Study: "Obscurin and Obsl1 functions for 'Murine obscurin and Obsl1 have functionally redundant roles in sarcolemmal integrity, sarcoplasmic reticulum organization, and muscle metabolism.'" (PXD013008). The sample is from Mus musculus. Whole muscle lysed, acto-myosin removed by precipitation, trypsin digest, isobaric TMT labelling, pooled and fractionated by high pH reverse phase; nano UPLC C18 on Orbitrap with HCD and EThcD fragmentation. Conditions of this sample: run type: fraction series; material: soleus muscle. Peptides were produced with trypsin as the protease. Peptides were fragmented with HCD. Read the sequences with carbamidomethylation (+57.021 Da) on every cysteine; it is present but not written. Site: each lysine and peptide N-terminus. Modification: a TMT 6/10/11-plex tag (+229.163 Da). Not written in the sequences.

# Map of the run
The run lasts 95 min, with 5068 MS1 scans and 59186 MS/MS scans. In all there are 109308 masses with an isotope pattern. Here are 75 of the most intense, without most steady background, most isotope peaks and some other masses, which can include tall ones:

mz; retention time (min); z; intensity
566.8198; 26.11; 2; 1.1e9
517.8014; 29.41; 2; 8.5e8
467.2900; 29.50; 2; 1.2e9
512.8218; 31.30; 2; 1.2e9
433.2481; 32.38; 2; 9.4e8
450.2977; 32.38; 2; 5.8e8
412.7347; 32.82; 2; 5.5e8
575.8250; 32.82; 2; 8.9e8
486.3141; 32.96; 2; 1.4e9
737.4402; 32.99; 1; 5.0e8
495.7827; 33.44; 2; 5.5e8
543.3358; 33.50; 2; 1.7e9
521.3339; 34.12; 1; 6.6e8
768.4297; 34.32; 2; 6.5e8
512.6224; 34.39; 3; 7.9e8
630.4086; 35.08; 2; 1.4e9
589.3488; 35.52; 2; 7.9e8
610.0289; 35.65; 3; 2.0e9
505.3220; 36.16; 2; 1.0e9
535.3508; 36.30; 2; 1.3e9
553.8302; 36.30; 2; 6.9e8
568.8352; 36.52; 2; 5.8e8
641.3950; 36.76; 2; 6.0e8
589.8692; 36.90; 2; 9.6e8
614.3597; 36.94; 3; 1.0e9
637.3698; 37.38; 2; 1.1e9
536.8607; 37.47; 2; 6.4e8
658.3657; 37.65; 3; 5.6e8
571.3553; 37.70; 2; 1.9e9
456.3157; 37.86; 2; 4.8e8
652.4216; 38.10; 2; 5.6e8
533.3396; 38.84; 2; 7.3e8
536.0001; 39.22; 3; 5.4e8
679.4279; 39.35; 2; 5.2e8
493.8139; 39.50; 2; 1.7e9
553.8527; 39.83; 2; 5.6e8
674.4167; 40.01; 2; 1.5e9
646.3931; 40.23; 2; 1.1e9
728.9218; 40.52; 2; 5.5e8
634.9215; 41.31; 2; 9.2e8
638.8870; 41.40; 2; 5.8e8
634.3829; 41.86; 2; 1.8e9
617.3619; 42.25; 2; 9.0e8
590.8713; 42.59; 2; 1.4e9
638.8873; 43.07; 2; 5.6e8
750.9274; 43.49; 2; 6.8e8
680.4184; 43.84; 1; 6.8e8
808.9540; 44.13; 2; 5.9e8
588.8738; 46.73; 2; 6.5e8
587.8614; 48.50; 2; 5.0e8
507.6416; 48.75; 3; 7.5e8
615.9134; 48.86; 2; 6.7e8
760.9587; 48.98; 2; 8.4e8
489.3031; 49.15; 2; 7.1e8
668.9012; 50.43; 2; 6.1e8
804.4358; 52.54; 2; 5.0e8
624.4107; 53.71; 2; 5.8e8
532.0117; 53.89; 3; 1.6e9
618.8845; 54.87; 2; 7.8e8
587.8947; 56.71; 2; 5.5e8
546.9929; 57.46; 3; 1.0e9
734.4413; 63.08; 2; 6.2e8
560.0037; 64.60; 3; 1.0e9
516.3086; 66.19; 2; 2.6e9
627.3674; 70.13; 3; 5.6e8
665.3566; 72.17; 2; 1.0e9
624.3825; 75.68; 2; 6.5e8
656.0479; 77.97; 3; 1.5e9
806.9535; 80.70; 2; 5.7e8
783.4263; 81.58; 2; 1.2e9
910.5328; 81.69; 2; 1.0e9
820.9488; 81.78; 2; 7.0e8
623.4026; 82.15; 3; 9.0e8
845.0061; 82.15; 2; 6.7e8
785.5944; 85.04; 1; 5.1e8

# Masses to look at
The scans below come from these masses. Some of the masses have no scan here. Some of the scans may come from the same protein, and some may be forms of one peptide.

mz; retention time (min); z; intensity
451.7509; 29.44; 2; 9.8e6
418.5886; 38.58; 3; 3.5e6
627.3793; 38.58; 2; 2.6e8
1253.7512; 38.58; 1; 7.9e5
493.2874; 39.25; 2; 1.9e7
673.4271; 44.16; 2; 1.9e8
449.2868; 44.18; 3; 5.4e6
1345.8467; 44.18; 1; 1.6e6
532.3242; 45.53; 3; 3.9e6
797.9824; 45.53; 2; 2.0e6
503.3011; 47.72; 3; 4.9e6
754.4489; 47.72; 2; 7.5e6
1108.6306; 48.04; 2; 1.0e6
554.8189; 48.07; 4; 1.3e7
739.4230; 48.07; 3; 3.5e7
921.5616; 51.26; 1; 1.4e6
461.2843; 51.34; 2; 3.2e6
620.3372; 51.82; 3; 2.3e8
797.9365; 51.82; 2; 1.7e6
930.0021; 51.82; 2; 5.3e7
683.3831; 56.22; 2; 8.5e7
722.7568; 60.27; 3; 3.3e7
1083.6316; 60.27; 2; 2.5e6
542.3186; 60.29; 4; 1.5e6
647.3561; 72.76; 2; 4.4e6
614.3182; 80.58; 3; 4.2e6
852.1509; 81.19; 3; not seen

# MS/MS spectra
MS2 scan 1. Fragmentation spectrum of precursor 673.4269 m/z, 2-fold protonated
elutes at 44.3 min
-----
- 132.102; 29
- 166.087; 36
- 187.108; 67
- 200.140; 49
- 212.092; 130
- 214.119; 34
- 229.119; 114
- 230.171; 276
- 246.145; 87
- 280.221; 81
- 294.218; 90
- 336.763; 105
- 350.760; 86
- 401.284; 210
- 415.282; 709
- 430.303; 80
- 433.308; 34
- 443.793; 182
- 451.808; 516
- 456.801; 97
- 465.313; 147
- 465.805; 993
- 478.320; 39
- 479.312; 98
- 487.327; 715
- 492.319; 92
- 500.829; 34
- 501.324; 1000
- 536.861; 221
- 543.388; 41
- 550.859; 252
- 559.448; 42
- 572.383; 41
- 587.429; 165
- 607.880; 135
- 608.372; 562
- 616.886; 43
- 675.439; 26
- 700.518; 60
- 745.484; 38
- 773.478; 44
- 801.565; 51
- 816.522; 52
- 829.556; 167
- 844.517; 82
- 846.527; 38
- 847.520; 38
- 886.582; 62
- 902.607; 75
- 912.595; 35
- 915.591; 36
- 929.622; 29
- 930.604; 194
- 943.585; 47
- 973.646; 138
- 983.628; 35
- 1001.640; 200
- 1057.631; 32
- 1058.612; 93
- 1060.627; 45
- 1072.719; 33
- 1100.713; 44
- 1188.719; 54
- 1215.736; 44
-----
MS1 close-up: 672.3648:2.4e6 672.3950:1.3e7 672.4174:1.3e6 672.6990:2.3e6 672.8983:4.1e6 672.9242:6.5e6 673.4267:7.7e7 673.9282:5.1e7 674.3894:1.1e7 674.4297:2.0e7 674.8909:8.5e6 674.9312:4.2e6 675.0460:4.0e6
Peptide matches:
1. KLETAVNL [0.99]
Source protein: Non-selective voltage-gated ion channel VDAC1 (Vdac1, Q60932)
Peak assignments: 132.102 y1, 229.119 y2-NH3, 230.171 whole tag, 246.145 y2, 456.801 b4-H2O++, 465.805 b4++, 492.319 b5-H2O++, 501.324 b5++, 550.859 b6++, 587.429 b1, 607.880 b7++, 700.518 b2, 801.565 a3, 829.556 b3, 902.607 a4, 912.595 b4-H2O, 930.604 b4, 973.646 a5, 983.628 b5-H2O, 1001.640 b5, 1072.719 a6, 1100.713 b6

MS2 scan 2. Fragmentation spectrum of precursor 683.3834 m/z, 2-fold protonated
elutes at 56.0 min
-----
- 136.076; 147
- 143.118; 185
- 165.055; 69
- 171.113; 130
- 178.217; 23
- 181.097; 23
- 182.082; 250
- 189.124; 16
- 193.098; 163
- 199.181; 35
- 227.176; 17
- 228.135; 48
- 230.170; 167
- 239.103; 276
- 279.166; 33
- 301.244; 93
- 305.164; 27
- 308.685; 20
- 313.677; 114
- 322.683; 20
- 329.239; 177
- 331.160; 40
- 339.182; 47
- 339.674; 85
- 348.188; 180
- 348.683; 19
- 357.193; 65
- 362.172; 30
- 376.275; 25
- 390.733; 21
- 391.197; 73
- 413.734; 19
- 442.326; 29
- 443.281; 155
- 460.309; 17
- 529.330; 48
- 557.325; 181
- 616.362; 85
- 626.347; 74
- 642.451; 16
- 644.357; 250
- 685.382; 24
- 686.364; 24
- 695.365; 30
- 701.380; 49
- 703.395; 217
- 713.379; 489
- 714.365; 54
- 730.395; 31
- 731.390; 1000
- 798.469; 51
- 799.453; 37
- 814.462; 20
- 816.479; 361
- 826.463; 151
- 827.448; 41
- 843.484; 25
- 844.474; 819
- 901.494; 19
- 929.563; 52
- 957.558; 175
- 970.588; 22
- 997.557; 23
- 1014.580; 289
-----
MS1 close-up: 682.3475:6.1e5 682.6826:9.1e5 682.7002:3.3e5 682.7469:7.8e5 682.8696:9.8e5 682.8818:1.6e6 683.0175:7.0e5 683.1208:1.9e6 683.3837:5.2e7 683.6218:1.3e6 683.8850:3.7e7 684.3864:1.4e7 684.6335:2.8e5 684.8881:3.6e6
Peptide matches:
1. VNNSSLIGLGY [0.99]
Source protein: Non-selective voltage-gated ion channel VDAC1 (Vdac1, Q60932)
Peak assignments: 136.076 imm Y, 143.118 internal IG-CO, 171.113 internal IG, 182.082 y1, 199.181 internal LI-CO, 227.176 internal LI, 228.135 internal GLG, 230.170 whole tag, 239.103 y2, 301.244 a1, 329.239 b1, 391.197 y4-H2O, 443.281 b2, 529.330 a3, 557.325 b3, 616.362 a4, 626.347 b4-H2O, 644.357 b4, 703.395 a5, 713.379 b5-H2O, 714.365 b5-NH3, 731.390 b5, 816.479 a6, 826.463 b6-H2O, 827.448 b6-NH3, 844.474 b6, 929.563 a7, 957.558 b7, 997.557 b8-NH3, 1014.580 b8

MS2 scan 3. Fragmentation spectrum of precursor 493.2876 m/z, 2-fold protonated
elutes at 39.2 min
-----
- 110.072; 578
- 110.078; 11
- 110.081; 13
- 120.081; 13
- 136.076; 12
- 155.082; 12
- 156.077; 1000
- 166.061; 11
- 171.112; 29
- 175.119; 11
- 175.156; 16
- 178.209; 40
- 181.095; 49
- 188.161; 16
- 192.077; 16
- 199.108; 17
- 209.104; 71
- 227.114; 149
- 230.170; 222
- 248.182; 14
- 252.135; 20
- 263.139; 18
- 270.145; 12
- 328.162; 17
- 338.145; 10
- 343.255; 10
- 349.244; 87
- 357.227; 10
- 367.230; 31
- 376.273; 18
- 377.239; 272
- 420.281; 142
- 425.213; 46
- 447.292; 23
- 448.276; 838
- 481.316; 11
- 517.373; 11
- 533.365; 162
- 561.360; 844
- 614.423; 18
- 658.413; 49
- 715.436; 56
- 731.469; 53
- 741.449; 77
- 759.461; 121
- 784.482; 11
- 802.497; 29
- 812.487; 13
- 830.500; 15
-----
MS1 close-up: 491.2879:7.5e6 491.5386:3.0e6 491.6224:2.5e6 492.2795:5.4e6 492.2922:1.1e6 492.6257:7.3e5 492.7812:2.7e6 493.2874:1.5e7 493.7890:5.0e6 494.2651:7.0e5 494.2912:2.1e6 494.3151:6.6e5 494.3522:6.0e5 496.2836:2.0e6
Peptide matches:
1. FALPTAH [0.99]
Source protein: NADH-cytochrome b5 reductase 1 (Cyb5r1, Q9DB73)
Peak assignments: 110.072 imm H, 120.081 imm F, 156.077 y1, 171.112 internal PT-CO, 199.108 internal PT, 209.104 y2-H2O, 227.114 y2, 230.170 whole tag, 252.135 internal PTA-H2O, 270.145 internal PTA, 328.162 y3, 349.244 a1, 377.239 b1, 420.281 a2, 425.213 y4, 448.276 b2, 533.365 a3, 561.360 b3, 658.413 b4, 731.469 a5, 741.449 b5-H2O, 759.461 b5, 802.497 a6, 812.487 b6-H2O, 830.500 b6

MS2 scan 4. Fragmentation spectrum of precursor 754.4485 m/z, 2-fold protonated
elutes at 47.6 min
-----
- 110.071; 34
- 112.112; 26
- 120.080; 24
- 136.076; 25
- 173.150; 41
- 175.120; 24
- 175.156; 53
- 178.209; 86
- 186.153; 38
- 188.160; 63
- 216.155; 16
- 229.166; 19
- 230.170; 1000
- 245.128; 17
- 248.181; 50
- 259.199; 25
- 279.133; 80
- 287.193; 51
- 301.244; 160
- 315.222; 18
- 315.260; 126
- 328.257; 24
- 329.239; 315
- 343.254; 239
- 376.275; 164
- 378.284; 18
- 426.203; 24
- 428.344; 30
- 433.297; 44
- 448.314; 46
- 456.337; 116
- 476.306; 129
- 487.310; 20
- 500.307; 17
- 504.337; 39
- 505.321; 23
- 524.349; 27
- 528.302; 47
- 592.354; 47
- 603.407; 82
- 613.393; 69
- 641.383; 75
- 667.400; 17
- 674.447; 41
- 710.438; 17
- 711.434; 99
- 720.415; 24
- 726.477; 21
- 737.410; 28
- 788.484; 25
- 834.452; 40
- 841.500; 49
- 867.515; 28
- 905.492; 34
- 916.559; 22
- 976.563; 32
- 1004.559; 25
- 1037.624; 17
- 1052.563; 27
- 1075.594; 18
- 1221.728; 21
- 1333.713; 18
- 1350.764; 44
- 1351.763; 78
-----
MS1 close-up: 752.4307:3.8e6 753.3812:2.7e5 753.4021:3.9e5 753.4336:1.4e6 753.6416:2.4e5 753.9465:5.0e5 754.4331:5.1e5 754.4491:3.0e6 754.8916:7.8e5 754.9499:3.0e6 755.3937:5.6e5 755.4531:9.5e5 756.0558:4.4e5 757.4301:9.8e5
Peptide matches:
1. GPSGLLSYAGK [0.99]
Source protein: NADH-cytochrome b5 reductase 1 (Cyb5r1, Q9DB73)
Peak assignments: 136.076 imm Y, 230.170 whole tag, 259.199 a1, 287.193 b1, 376.275 y1, 433.297 y2, 487.310 y3-NH3, 500.307 a4, 504.337 y3, 528.302 b4, 613.393 a5, 641.383 b5, 667.400 y4, 737.410 y5-NH3, 841.500 b7, 867.515 y6, 976.563 a8, 1004.559 b8, 1037.624 y8, 1075.594 b9

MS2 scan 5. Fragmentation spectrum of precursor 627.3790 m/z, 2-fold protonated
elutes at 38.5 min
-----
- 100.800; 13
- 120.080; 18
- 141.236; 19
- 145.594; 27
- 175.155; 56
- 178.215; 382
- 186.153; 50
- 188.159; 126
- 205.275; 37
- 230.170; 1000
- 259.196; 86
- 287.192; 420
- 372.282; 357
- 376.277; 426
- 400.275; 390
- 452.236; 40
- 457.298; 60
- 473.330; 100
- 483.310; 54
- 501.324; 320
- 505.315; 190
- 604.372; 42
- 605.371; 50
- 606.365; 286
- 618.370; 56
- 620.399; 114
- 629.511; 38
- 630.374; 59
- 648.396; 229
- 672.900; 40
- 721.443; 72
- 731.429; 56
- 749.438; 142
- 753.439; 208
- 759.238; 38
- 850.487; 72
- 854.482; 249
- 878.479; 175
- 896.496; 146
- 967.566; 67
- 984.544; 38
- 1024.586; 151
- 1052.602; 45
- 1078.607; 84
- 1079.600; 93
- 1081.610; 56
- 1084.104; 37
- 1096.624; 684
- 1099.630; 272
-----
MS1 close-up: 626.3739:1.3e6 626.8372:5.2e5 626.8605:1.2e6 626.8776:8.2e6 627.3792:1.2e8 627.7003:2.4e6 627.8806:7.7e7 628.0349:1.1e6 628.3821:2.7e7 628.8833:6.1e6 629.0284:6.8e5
Peptide matches:
1. GLTFTEK [0.99]
Source protein: Non-selective voltage-gated ion channel VDAC1 (Vdac1, Q60932) (or a close relative)
Peak assignments: 120.080 imm F, 230.170 whole tag, 259.196 a1, 287.192 b1, 372.282 a2, 376.277 y1, 400.275 b2, 473.330 a3, 483.310 b3-H2O, 501.324 b3, 505.315 y2, 606.365 y3, 618.370 precursor-H2O++, 620.399 a4, 630.374 b4-H2O, 648.396 b4, 721.443 a5, 731.429 b5-H2O, 749.438 b5, 753.439 y4, 850.487 a6, 854.482 y5, 878.479 b6, 967.566 y6

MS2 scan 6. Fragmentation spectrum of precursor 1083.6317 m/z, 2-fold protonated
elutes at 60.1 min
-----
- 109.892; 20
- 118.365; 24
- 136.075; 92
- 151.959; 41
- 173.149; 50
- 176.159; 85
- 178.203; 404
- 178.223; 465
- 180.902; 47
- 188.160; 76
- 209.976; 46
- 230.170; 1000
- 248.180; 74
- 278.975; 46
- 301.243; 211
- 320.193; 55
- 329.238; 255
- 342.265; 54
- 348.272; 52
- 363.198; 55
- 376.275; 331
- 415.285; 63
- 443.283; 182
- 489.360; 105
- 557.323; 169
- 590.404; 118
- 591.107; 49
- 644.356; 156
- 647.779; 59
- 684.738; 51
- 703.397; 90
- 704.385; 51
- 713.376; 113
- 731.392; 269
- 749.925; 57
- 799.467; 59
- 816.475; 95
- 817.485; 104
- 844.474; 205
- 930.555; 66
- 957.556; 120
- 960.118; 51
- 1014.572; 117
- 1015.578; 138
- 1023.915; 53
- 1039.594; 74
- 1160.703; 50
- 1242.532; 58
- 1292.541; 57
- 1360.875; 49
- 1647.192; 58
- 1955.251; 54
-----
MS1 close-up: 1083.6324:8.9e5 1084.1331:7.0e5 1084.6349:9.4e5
Against scan 2, this peptide measures about 800.50 Da heavier. Recurring here: that scan's b1, b2, b3, b4, b5, b6, b7 and b8. Moved by the same mass: that scan's y2 to 1039.594 (y7 here).
Peptide matches:
1. VNNSSLIGLGYTQTLK [0.99]
Source protein: Non-selective voltage-gated ion channel VDAC1 (Vdac1, Q60932)
Peak assignments: 136.075 imm Y, 230.170 whole tag, 301.243 a1, 329.238 b1, 376.275 y1, 415.285 a2, 443.283 b2, 489.360 y2, 557.323 b3, 590.404 y3, 644.356 b4, 703.397 a5, 713.376 b5-H2O, 731.392 b5, 816.475 a6, 844.474 b6, 957.556 b7, 1014.572 b8, 1015.578 b8 isotope, 1039.594 y7

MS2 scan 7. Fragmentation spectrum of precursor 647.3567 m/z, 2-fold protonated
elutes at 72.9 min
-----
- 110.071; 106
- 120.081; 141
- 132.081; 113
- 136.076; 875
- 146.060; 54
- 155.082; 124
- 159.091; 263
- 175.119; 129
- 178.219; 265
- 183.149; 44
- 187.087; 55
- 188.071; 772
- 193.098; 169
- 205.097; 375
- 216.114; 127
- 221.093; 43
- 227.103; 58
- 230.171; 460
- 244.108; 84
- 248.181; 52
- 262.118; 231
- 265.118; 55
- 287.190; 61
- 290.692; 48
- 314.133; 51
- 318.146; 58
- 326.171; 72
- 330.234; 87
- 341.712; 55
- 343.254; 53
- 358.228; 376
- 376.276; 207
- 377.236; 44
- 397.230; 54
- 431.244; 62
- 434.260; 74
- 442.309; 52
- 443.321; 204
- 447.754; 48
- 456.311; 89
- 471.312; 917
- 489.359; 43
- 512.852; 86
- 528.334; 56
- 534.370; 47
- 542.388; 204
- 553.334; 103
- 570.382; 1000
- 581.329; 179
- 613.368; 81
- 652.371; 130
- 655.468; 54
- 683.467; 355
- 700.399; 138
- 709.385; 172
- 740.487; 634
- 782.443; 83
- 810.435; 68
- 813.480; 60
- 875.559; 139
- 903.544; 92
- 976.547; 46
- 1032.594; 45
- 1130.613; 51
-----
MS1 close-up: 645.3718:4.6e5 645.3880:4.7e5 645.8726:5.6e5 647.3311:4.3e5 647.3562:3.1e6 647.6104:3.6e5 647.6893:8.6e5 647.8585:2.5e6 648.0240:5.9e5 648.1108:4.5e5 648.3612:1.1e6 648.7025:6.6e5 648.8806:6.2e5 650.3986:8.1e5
Peptide matches:
1. GALVLGYEGW [0.99]
Source protein: Non-selective voltage-gated ion channel VDAC1 (Vdac1, Q60932)
Peak assignments: 136.076 imm Y, 159.091 imm W, 187.087 y1-H2O, 193.098 internal GY-CO, 205.097 y1, 221.093 internal GY, 230.171 whole tag, 244.108 y2-H2O, 262.118 y2, 287.190 b1, 330.234 a2, 358.228 b2, 443.321 a3, 471.312 b3, 542.388 a4, 570.382 b4, 655.468 a5, 683.467 b5, 740.487 b6, 875.559 a7, 903.544 b7, 1032.594 b8

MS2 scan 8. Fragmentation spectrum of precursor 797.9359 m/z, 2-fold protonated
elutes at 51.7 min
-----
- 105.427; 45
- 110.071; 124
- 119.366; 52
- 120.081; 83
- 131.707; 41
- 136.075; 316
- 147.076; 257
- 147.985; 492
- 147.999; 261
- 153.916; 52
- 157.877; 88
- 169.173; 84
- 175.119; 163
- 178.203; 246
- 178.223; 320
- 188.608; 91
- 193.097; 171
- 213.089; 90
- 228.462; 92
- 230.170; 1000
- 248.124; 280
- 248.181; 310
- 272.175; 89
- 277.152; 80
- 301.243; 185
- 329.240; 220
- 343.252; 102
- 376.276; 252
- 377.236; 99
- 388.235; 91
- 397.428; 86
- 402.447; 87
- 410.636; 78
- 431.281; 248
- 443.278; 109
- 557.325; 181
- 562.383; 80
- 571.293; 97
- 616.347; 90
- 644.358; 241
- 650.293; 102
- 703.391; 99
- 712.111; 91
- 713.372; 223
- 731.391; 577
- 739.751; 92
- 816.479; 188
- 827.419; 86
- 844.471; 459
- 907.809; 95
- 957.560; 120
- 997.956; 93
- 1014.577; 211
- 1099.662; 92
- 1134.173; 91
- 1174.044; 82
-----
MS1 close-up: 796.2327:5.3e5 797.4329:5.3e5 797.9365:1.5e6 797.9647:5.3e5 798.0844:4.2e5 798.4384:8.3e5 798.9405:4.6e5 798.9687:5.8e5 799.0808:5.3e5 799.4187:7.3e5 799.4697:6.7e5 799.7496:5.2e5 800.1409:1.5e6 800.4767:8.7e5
Relative to scan 2, the neutral mass is about 229.10 Da heavier. The peaks in common include scan 2's b1, b2, b3, b4, b5, b6, b7 and b8.
Peptide matches:
1. VNNSSLIGLGYTQ [0.99]
Source protein: Non-selective voltage-gated ion channel VDAC1 (Vdac1, Q60932)
Peak assignments: 136.075 imm Y, 147.076 y1, 230.170 whole tag, 248.124 y2, 301.243 a1, 329.240 b1, 443.278 b2, 557.325 b3, 644.358 b4, 703.391 a5, 713.372 b5-H2O, 731.391 b5, 816.479 a6, 844.471 b6, 957.560 b7, 1014.577 b8

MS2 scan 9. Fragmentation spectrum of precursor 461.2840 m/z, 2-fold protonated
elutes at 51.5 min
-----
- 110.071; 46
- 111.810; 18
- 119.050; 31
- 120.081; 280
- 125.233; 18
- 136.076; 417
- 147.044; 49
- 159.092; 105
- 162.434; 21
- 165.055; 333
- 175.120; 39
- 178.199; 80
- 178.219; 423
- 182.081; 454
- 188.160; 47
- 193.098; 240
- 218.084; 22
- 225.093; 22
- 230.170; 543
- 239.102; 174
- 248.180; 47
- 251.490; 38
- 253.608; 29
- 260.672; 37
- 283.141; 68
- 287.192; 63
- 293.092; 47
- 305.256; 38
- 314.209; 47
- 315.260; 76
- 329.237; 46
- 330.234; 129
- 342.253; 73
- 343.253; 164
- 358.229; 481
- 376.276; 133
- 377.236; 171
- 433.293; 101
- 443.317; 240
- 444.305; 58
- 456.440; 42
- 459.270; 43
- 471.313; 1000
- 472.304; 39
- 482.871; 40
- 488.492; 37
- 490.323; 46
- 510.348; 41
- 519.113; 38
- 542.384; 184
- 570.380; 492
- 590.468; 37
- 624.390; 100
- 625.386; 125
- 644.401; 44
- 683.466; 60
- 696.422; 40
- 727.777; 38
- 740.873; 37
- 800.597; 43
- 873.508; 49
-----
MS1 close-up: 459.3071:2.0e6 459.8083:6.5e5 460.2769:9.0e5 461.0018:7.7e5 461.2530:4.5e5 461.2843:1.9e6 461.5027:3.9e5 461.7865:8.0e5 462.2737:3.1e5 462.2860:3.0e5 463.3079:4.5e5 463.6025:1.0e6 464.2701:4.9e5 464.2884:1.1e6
Compared with scan 7, this peptide measures about 372.15 Da lighter. The peaks in common include that scan's b1, b2, b3, b4 and b5.
Peptide matches:
1. GALVLGY [0.98]
Source protein: Non-selective voltage-gated ion channel VDAC1 (Vdac1, Q60932)
Peak assignments: 136.076 imm Y, 182.081 y1, 230.170 whole tag, 239.102 y2, 287.192 b1, 330.234 a2, 358.229 b2, 443.317 a3, 471.313 b3, 542.384 a4, 570.380 b4, 683.466 b5

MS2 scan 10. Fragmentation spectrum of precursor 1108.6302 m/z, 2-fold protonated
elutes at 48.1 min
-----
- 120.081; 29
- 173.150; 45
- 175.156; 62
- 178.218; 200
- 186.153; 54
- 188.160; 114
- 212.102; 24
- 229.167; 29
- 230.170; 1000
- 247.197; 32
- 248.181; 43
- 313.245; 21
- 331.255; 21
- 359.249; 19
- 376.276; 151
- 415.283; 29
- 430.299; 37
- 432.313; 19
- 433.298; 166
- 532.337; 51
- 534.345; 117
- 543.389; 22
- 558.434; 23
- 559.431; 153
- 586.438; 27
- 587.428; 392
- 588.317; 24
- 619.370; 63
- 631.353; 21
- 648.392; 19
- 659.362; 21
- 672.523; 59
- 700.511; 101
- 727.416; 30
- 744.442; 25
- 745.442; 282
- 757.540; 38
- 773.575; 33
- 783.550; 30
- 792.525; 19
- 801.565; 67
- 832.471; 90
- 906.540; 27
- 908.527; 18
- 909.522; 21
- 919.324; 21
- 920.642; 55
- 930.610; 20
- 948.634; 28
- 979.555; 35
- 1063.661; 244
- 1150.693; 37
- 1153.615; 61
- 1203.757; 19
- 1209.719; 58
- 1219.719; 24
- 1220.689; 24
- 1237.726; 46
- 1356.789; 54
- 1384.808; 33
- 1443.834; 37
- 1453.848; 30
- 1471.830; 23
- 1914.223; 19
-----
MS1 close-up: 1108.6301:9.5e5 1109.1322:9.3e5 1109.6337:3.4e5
Peptide matches:
1. KLTFDSSFSPNTGK [0.99]
Source protein: Non-selective voltage-gated ion channel VDAC1 (Vdac1, Q60932)
Peak assignments: 120.081 imm F, 212.102 internal PN, 230.170 whole tag, 359.249 y1-NH3, 376.276 y1, 433.298 y2, 534.345 y3, 559.431 a1, 587.428 b1, 619.370 b7++, 631.353 y4-NH3, 648.392 y4, 672.523 a2, 700.511 b2, 727.416 b9-H2O++, 745.442 y5, 773.575 a3, 783.550 b3-H2O, 801.565 b3, 832.471 y6, 920.642 a4, 930.610 b4-H2O, 948.634 b4, 979.555 y7, 1063.661 b5, 1150.693 b6, 1153.615 y9, 1219.719 b7-H2O, 1220.689 b7-NH3, 1237.726 b7, 1384.808 b8, 1443.834 a9, 1471.830 b9

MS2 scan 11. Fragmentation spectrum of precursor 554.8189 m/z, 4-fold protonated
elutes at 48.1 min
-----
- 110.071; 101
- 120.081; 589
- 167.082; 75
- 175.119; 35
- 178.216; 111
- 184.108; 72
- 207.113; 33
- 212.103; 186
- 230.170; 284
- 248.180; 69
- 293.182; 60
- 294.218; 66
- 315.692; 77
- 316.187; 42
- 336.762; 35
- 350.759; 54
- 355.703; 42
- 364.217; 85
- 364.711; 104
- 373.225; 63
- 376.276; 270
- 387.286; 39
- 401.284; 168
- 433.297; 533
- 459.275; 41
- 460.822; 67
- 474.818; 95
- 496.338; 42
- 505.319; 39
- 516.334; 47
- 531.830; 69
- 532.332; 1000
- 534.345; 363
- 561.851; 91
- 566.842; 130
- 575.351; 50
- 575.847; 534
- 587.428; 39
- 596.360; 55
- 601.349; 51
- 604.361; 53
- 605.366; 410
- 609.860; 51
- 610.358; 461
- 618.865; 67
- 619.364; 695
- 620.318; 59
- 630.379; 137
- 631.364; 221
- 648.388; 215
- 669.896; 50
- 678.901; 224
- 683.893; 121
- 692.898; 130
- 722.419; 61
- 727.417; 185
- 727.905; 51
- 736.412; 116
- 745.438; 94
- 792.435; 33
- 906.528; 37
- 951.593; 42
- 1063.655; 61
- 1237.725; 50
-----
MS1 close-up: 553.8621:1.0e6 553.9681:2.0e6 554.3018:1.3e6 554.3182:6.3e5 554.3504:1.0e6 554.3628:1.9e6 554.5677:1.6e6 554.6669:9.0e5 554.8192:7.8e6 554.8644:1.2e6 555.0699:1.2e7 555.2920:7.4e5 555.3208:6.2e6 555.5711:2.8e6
Same neutral mass as scan 10, in a different charge state and at about the same time. Recurring here: scan 10's b5, b7, b7++, y1, y2, y3, y4 and y5.
Peptide matches:
1. KLTFDSSFSPNTGK [0.99]
Source protein: Non-selective voltage-gated ion channel VDAC1 (Vdac1, Q60932)
Peak assignments: 120.081 imm F, 184.108 internal PN-CO, 212.103 internal PN, 230.170 whole tag, 294.218 b1++, 315.692 y4-H2O++, 316.187 y4-NH3++, 350.759 b2++, 364.217 y5-H2O++, 364.711 y5-NH3++, 373.225 y5++, 376.276 y1, 401.284 b3++, 433.297 y2, 474.818 b4++, 516.334 y3-H2O, 532.332 b5++, 534.345 y3, 566.842 b6-H2O++, 575.847 b6++, 587.428 b1, 610.358 b7-H2O++, 619.364 b7++, 630.379 y4-H2O, 631.364 y4-NH3, 648.388 y4, 683.893 b8-H2O++, 692.898 b8++, 727.905 b9-NH3++, 736.412 b9++, 745.438 y5, 1063.655 b5, 1237.725 b7

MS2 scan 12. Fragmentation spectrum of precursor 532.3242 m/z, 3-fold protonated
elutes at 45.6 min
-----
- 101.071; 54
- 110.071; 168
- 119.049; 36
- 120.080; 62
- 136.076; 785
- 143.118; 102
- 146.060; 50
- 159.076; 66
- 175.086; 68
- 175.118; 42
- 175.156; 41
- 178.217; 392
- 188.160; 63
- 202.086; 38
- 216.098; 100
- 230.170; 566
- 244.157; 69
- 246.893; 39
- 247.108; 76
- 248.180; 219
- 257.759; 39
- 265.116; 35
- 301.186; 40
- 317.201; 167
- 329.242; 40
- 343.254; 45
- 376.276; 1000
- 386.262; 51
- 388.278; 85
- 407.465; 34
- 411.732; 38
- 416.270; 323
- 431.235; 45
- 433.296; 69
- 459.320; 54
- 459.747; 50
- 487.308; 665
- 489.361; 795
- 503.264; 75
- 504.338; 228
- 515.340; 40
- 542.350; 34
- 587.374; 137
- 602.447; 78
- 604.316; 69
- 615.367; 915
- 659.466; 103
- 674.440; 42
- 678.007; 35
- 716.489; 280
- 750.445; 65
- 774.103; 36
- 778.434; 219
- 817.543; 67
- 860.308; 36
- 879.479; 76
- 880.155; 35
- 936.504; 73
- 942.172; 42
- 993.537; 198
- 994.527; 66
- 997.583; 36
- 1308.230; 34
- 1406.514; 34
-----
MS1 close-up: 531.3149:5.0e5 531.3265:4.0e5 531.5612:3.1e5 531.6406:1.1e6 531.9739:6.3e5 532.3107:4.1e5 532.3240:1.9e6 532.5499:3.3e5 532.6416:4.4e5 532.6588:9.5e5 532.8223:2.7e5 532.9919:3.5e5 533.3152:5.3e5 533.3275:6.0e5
Peptide matches:
1. SVAQYTGGIIK [0.99]
Source protein: Mitochondrial-processing peptidase subunit alpha (Pmpca, Q9DC61)
Peak assignments: 101.071 imm Q, 136.076 imm Y, 159.076 internal TG, 216.098 internal TGG, 230.170 whole tag, 317.201 b1, 376.276 y1, 388.278 a2, 416.270 b2, 459.320 a3, 487.308 b3, 489.361 y2, 587.374 a4, 602.447 y3, 615.367 b4, 659.466 y4, 716.489 y5, 778.434 b5, 817.543 y6, 879.479 b6, 936.504 b7, 993.537 b8

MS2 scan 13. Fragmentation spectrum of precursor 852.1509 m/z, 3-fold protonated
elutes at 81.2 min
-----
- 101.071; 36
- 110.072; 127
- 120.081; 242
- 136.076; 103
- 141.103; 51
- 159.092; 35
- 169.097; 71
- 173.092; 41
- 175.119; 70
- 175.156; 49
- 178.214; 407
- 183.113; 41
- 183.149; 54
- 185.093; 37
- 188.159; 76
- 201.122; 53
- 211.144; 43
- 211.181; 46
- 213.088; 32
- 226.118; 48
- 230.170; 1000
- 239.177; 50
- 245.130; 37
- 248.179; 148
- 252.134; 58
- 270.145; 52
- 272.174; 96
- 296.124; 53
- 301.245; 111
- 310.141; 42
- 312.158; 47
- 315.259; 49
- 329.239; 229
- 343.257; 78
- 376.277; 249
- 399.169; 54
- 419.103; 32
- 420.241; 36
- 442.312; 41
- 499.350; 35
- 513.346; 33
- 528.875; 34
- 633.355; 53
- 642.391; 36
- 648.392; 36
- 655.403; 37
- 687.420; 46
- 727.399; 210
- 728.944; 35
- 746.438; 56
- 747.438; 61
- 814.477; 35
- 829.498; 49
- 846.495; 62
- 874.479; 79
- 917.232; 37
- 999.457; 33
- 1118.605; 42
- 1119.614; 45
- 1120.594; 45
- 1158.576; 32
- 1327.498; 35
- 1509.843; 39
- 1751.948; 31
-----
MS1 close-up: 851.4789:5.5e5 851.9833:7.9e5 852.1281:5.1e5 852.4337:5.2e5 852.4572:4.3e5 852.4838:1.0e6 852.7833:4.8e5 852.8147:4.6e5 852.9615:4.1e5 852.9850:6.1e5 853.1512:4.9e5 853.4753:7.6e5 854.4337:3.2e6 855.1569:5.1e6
Peptide matches: unknown

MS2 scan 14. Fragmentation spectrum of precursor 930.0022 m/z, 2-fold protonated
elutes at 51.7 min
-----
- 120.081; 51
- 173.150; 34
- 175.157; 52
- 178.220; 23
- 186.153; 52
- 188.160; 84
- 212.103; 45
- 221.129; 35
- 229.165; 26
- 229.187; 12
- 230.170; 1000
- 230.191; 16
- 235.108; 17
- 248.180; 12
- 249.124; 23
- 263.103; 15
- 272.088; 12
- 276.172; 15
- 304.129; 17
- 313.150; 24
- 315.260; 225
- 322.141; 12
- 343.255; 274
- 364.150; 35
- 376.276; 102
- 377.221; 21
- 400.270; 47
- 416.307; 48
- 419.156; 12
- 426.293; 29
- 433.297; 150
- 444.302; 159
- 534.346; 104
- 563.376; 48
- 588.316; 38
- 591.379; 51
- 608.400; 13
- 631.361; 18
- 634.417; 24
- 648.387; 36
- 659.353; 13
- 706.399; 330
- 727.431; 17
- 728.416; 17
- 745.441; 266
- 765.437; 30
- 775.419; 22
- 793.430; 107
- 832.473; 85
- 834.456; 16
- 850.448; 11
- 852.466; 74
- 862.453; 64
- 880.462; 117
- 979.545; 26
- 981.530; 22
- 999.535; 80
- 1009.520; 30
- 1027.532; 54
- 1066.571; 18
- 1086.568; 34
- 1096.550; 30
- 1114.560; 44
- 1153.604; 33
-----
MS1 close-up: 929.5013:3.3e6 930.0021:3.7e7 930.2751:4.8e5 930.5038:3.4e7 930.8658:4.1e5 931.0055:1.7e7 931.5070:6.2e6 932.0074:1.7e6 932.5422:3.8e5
Against scan 10, this peptide measures about 357.26 Da lighter. Shared peaks include scan 10's y1, y2, y3, y4, y5, y6, y7 and y9. Shifted by that mass: scan 10's b2 to 343.255 (b1 here), b3 to 444.302 (b2 here), b5 to 706.399 (b4 here), b6 to 793.430 (b5 here), b7 to 880.462 (b6 here).
Peptide matches:
1. LTFDSSFSPNTGK [0.99]
Source protein: Non-selective voltage-gated ion channel VDAC1 (Vdac1, Q60932)
Peak assignments: 120.081 imm F, 212.103 internal PN, 221.129 internal TF-CO, 230.170 whole tag, 235.108 internal SF, 249.124 internal TF, 263.103 internal FD, 304.129 internal SSF-H2O, 313.150 internal PNT, 315.260 a1, 322.141 internal SSF, 343.255 b1, 364.150 internal TFD, 376.276 y1, 416.307 a2, 426.293 b2-H2O, 433.297 y2, 444.302 b2, 534.346 y3, 563.376 a3, 631.361 y4-NH3, 648.387 y4, 706.399 b4, 727.431 y5-H2O, 728.416 y5-NH3, 745.441 y5, 765.437 a5, 775.419 b5-H2O, 793.430 b5, 832.473 y6, 852.466 a6, 862.453 b6-H2O, 880.462 b6, 979.545 y7, 999.535 a7, 1009.520 b7-H2O, 1027.532 b7, 1066.571 y8, 1086.568 a8, 1096.550 b8-H2O, 1114.560 b8, 1153.604 y9

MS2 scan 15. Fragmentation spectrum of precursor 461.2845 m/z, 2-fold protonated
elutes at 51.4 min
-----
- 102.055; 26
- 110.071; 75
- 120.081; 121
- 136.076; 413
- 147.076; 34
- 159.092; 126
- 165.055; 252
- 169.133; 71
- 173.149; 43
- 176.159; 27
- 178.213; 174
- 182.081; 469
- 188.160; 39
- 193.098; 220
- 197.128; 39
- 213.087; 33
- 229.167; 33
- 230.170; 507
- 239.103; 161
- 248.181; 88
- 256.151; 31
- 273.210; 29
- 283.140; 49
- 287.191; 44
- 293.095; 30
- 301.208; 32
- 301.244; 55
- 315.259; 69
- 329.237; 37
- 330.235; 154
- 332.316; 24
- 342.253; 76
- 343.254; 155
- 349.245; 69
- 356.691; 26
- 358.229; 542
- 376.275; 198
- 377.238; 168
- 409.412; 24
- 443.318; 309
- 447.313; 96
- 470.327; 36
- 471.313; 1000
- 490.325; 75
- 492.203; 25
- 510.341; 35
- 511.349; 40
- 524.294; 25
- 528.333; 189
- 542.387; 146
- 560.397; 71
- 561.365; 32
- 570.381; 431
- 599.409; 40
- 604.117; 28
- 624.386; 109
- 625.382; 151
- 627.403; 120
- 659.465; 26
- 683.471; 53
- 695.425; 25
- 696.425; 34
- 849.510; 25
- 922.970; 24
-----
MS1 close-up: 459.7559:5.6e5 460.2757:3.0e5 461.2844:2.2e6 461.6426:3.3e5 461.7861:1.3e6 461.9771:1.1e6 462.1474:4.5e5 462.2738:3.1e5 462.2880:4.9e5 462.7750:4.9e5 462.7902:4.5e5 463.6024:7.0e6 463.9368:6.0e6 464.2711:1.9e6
The same precursor as scan 9 and at about the same time. Recurring here: that scan's b1, b2, b3, b4, b5, y1 and y2.
Peptide matches:
1. GALVLGY [0.98]
Source protein: Non-selective voltage-gated ion channel VDAC1 (Vdac1, Q60932)
Peak assignments: 136.076 imm Y, 182.081 y1, 230.170 whole tag, 239.103 y2, 287.191 b1, 330.235 a2, 358.229 b2, 443.318 a3, 471.313 b3, 542.387 a4, 570.381 b4, 683.471 b5

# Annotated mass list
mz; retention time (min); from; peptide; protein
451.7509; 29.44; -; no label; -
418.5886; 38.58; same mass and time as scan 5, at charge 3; GLTFTEK; Vdac1 (or a close relative)
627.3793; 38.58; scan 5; GLTFTEK; Vdac1 (or a close relative)
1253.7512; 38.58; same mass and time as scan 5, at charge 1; GLTFTEK; Vdac1 (or a close relative)
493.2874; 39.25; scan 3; FALPTAH; Cyb5r1
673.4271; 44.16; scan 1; KLETAVNL; Vdac1
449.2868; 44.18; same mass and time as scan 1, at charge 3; KLETAVNL; Vdac1
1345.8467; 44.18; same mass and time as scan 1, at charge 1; KLETAVNL; Vdac1
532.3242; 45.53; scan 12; SVAQYTGGIIK; Pmpca
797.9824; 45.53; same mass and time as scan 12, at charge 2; SVAQYTGGIIK; Pmpca
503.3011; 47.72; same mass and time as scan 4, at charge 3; GPSGLLSYAGK; Cyb5r1
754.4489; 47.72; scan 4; GPSGLLSYAGK; Cyb5r1
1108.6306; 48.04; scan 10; KLTFDSSFSPNTGK; Vdac1
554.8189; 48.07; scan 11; KLTFDSSFSPNTGK; Vdac1
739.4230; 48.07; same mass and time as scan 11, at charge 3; KLTFDSSFSPNTGK; Vdac1
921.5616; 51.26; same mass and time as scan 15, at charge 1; GALVLGY; Vdac1
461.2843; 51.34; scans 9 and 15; GALVLGY; Vdac1
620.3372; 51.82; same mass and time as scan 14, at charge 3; LTFDSSFSPNTGK; Vdac1
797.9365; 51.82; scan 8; VNNSSLIGLGYTQ; Vdac1
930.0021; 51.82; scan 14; LTFDSSFSPNTGK; Vdac1
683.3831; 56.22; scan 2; VNNSSLIGLGY; Vdac1
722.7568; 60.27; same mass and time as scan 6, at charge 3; VNNSSLIGLGYTQTLK; Vdac1
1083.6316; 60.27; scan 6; VNNSSLIGLGYTQTLK; Vdac1
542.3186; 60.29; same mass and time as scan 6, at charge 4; VNNSSLIGLGYTQTLK; Vdac1
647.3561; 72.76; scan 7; GALVLGYEGW; Vdac1
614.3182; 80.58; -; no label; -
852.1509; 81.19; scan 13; no label; -

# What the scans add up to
- Scans 1, 2, 5, 6, 7, 8, 9, 10, 11, 14 and 15: 9 peptides of Non-selective voltage-gated ion channel VDAC1 (Vdac1, Q60932). These scans cover residues 81-87, 109-122, 153-162, 214-221 and 250-265 of its 296 residues. 1 of the peptides could also come from a close relative.
- Scans 3 and 4: 2 peptides of NADH-cytochrome b5 reductase 1 (Cyb5r1, Q9DB73). These scans cover residues 66-72 and 148-158 of its 305 residues.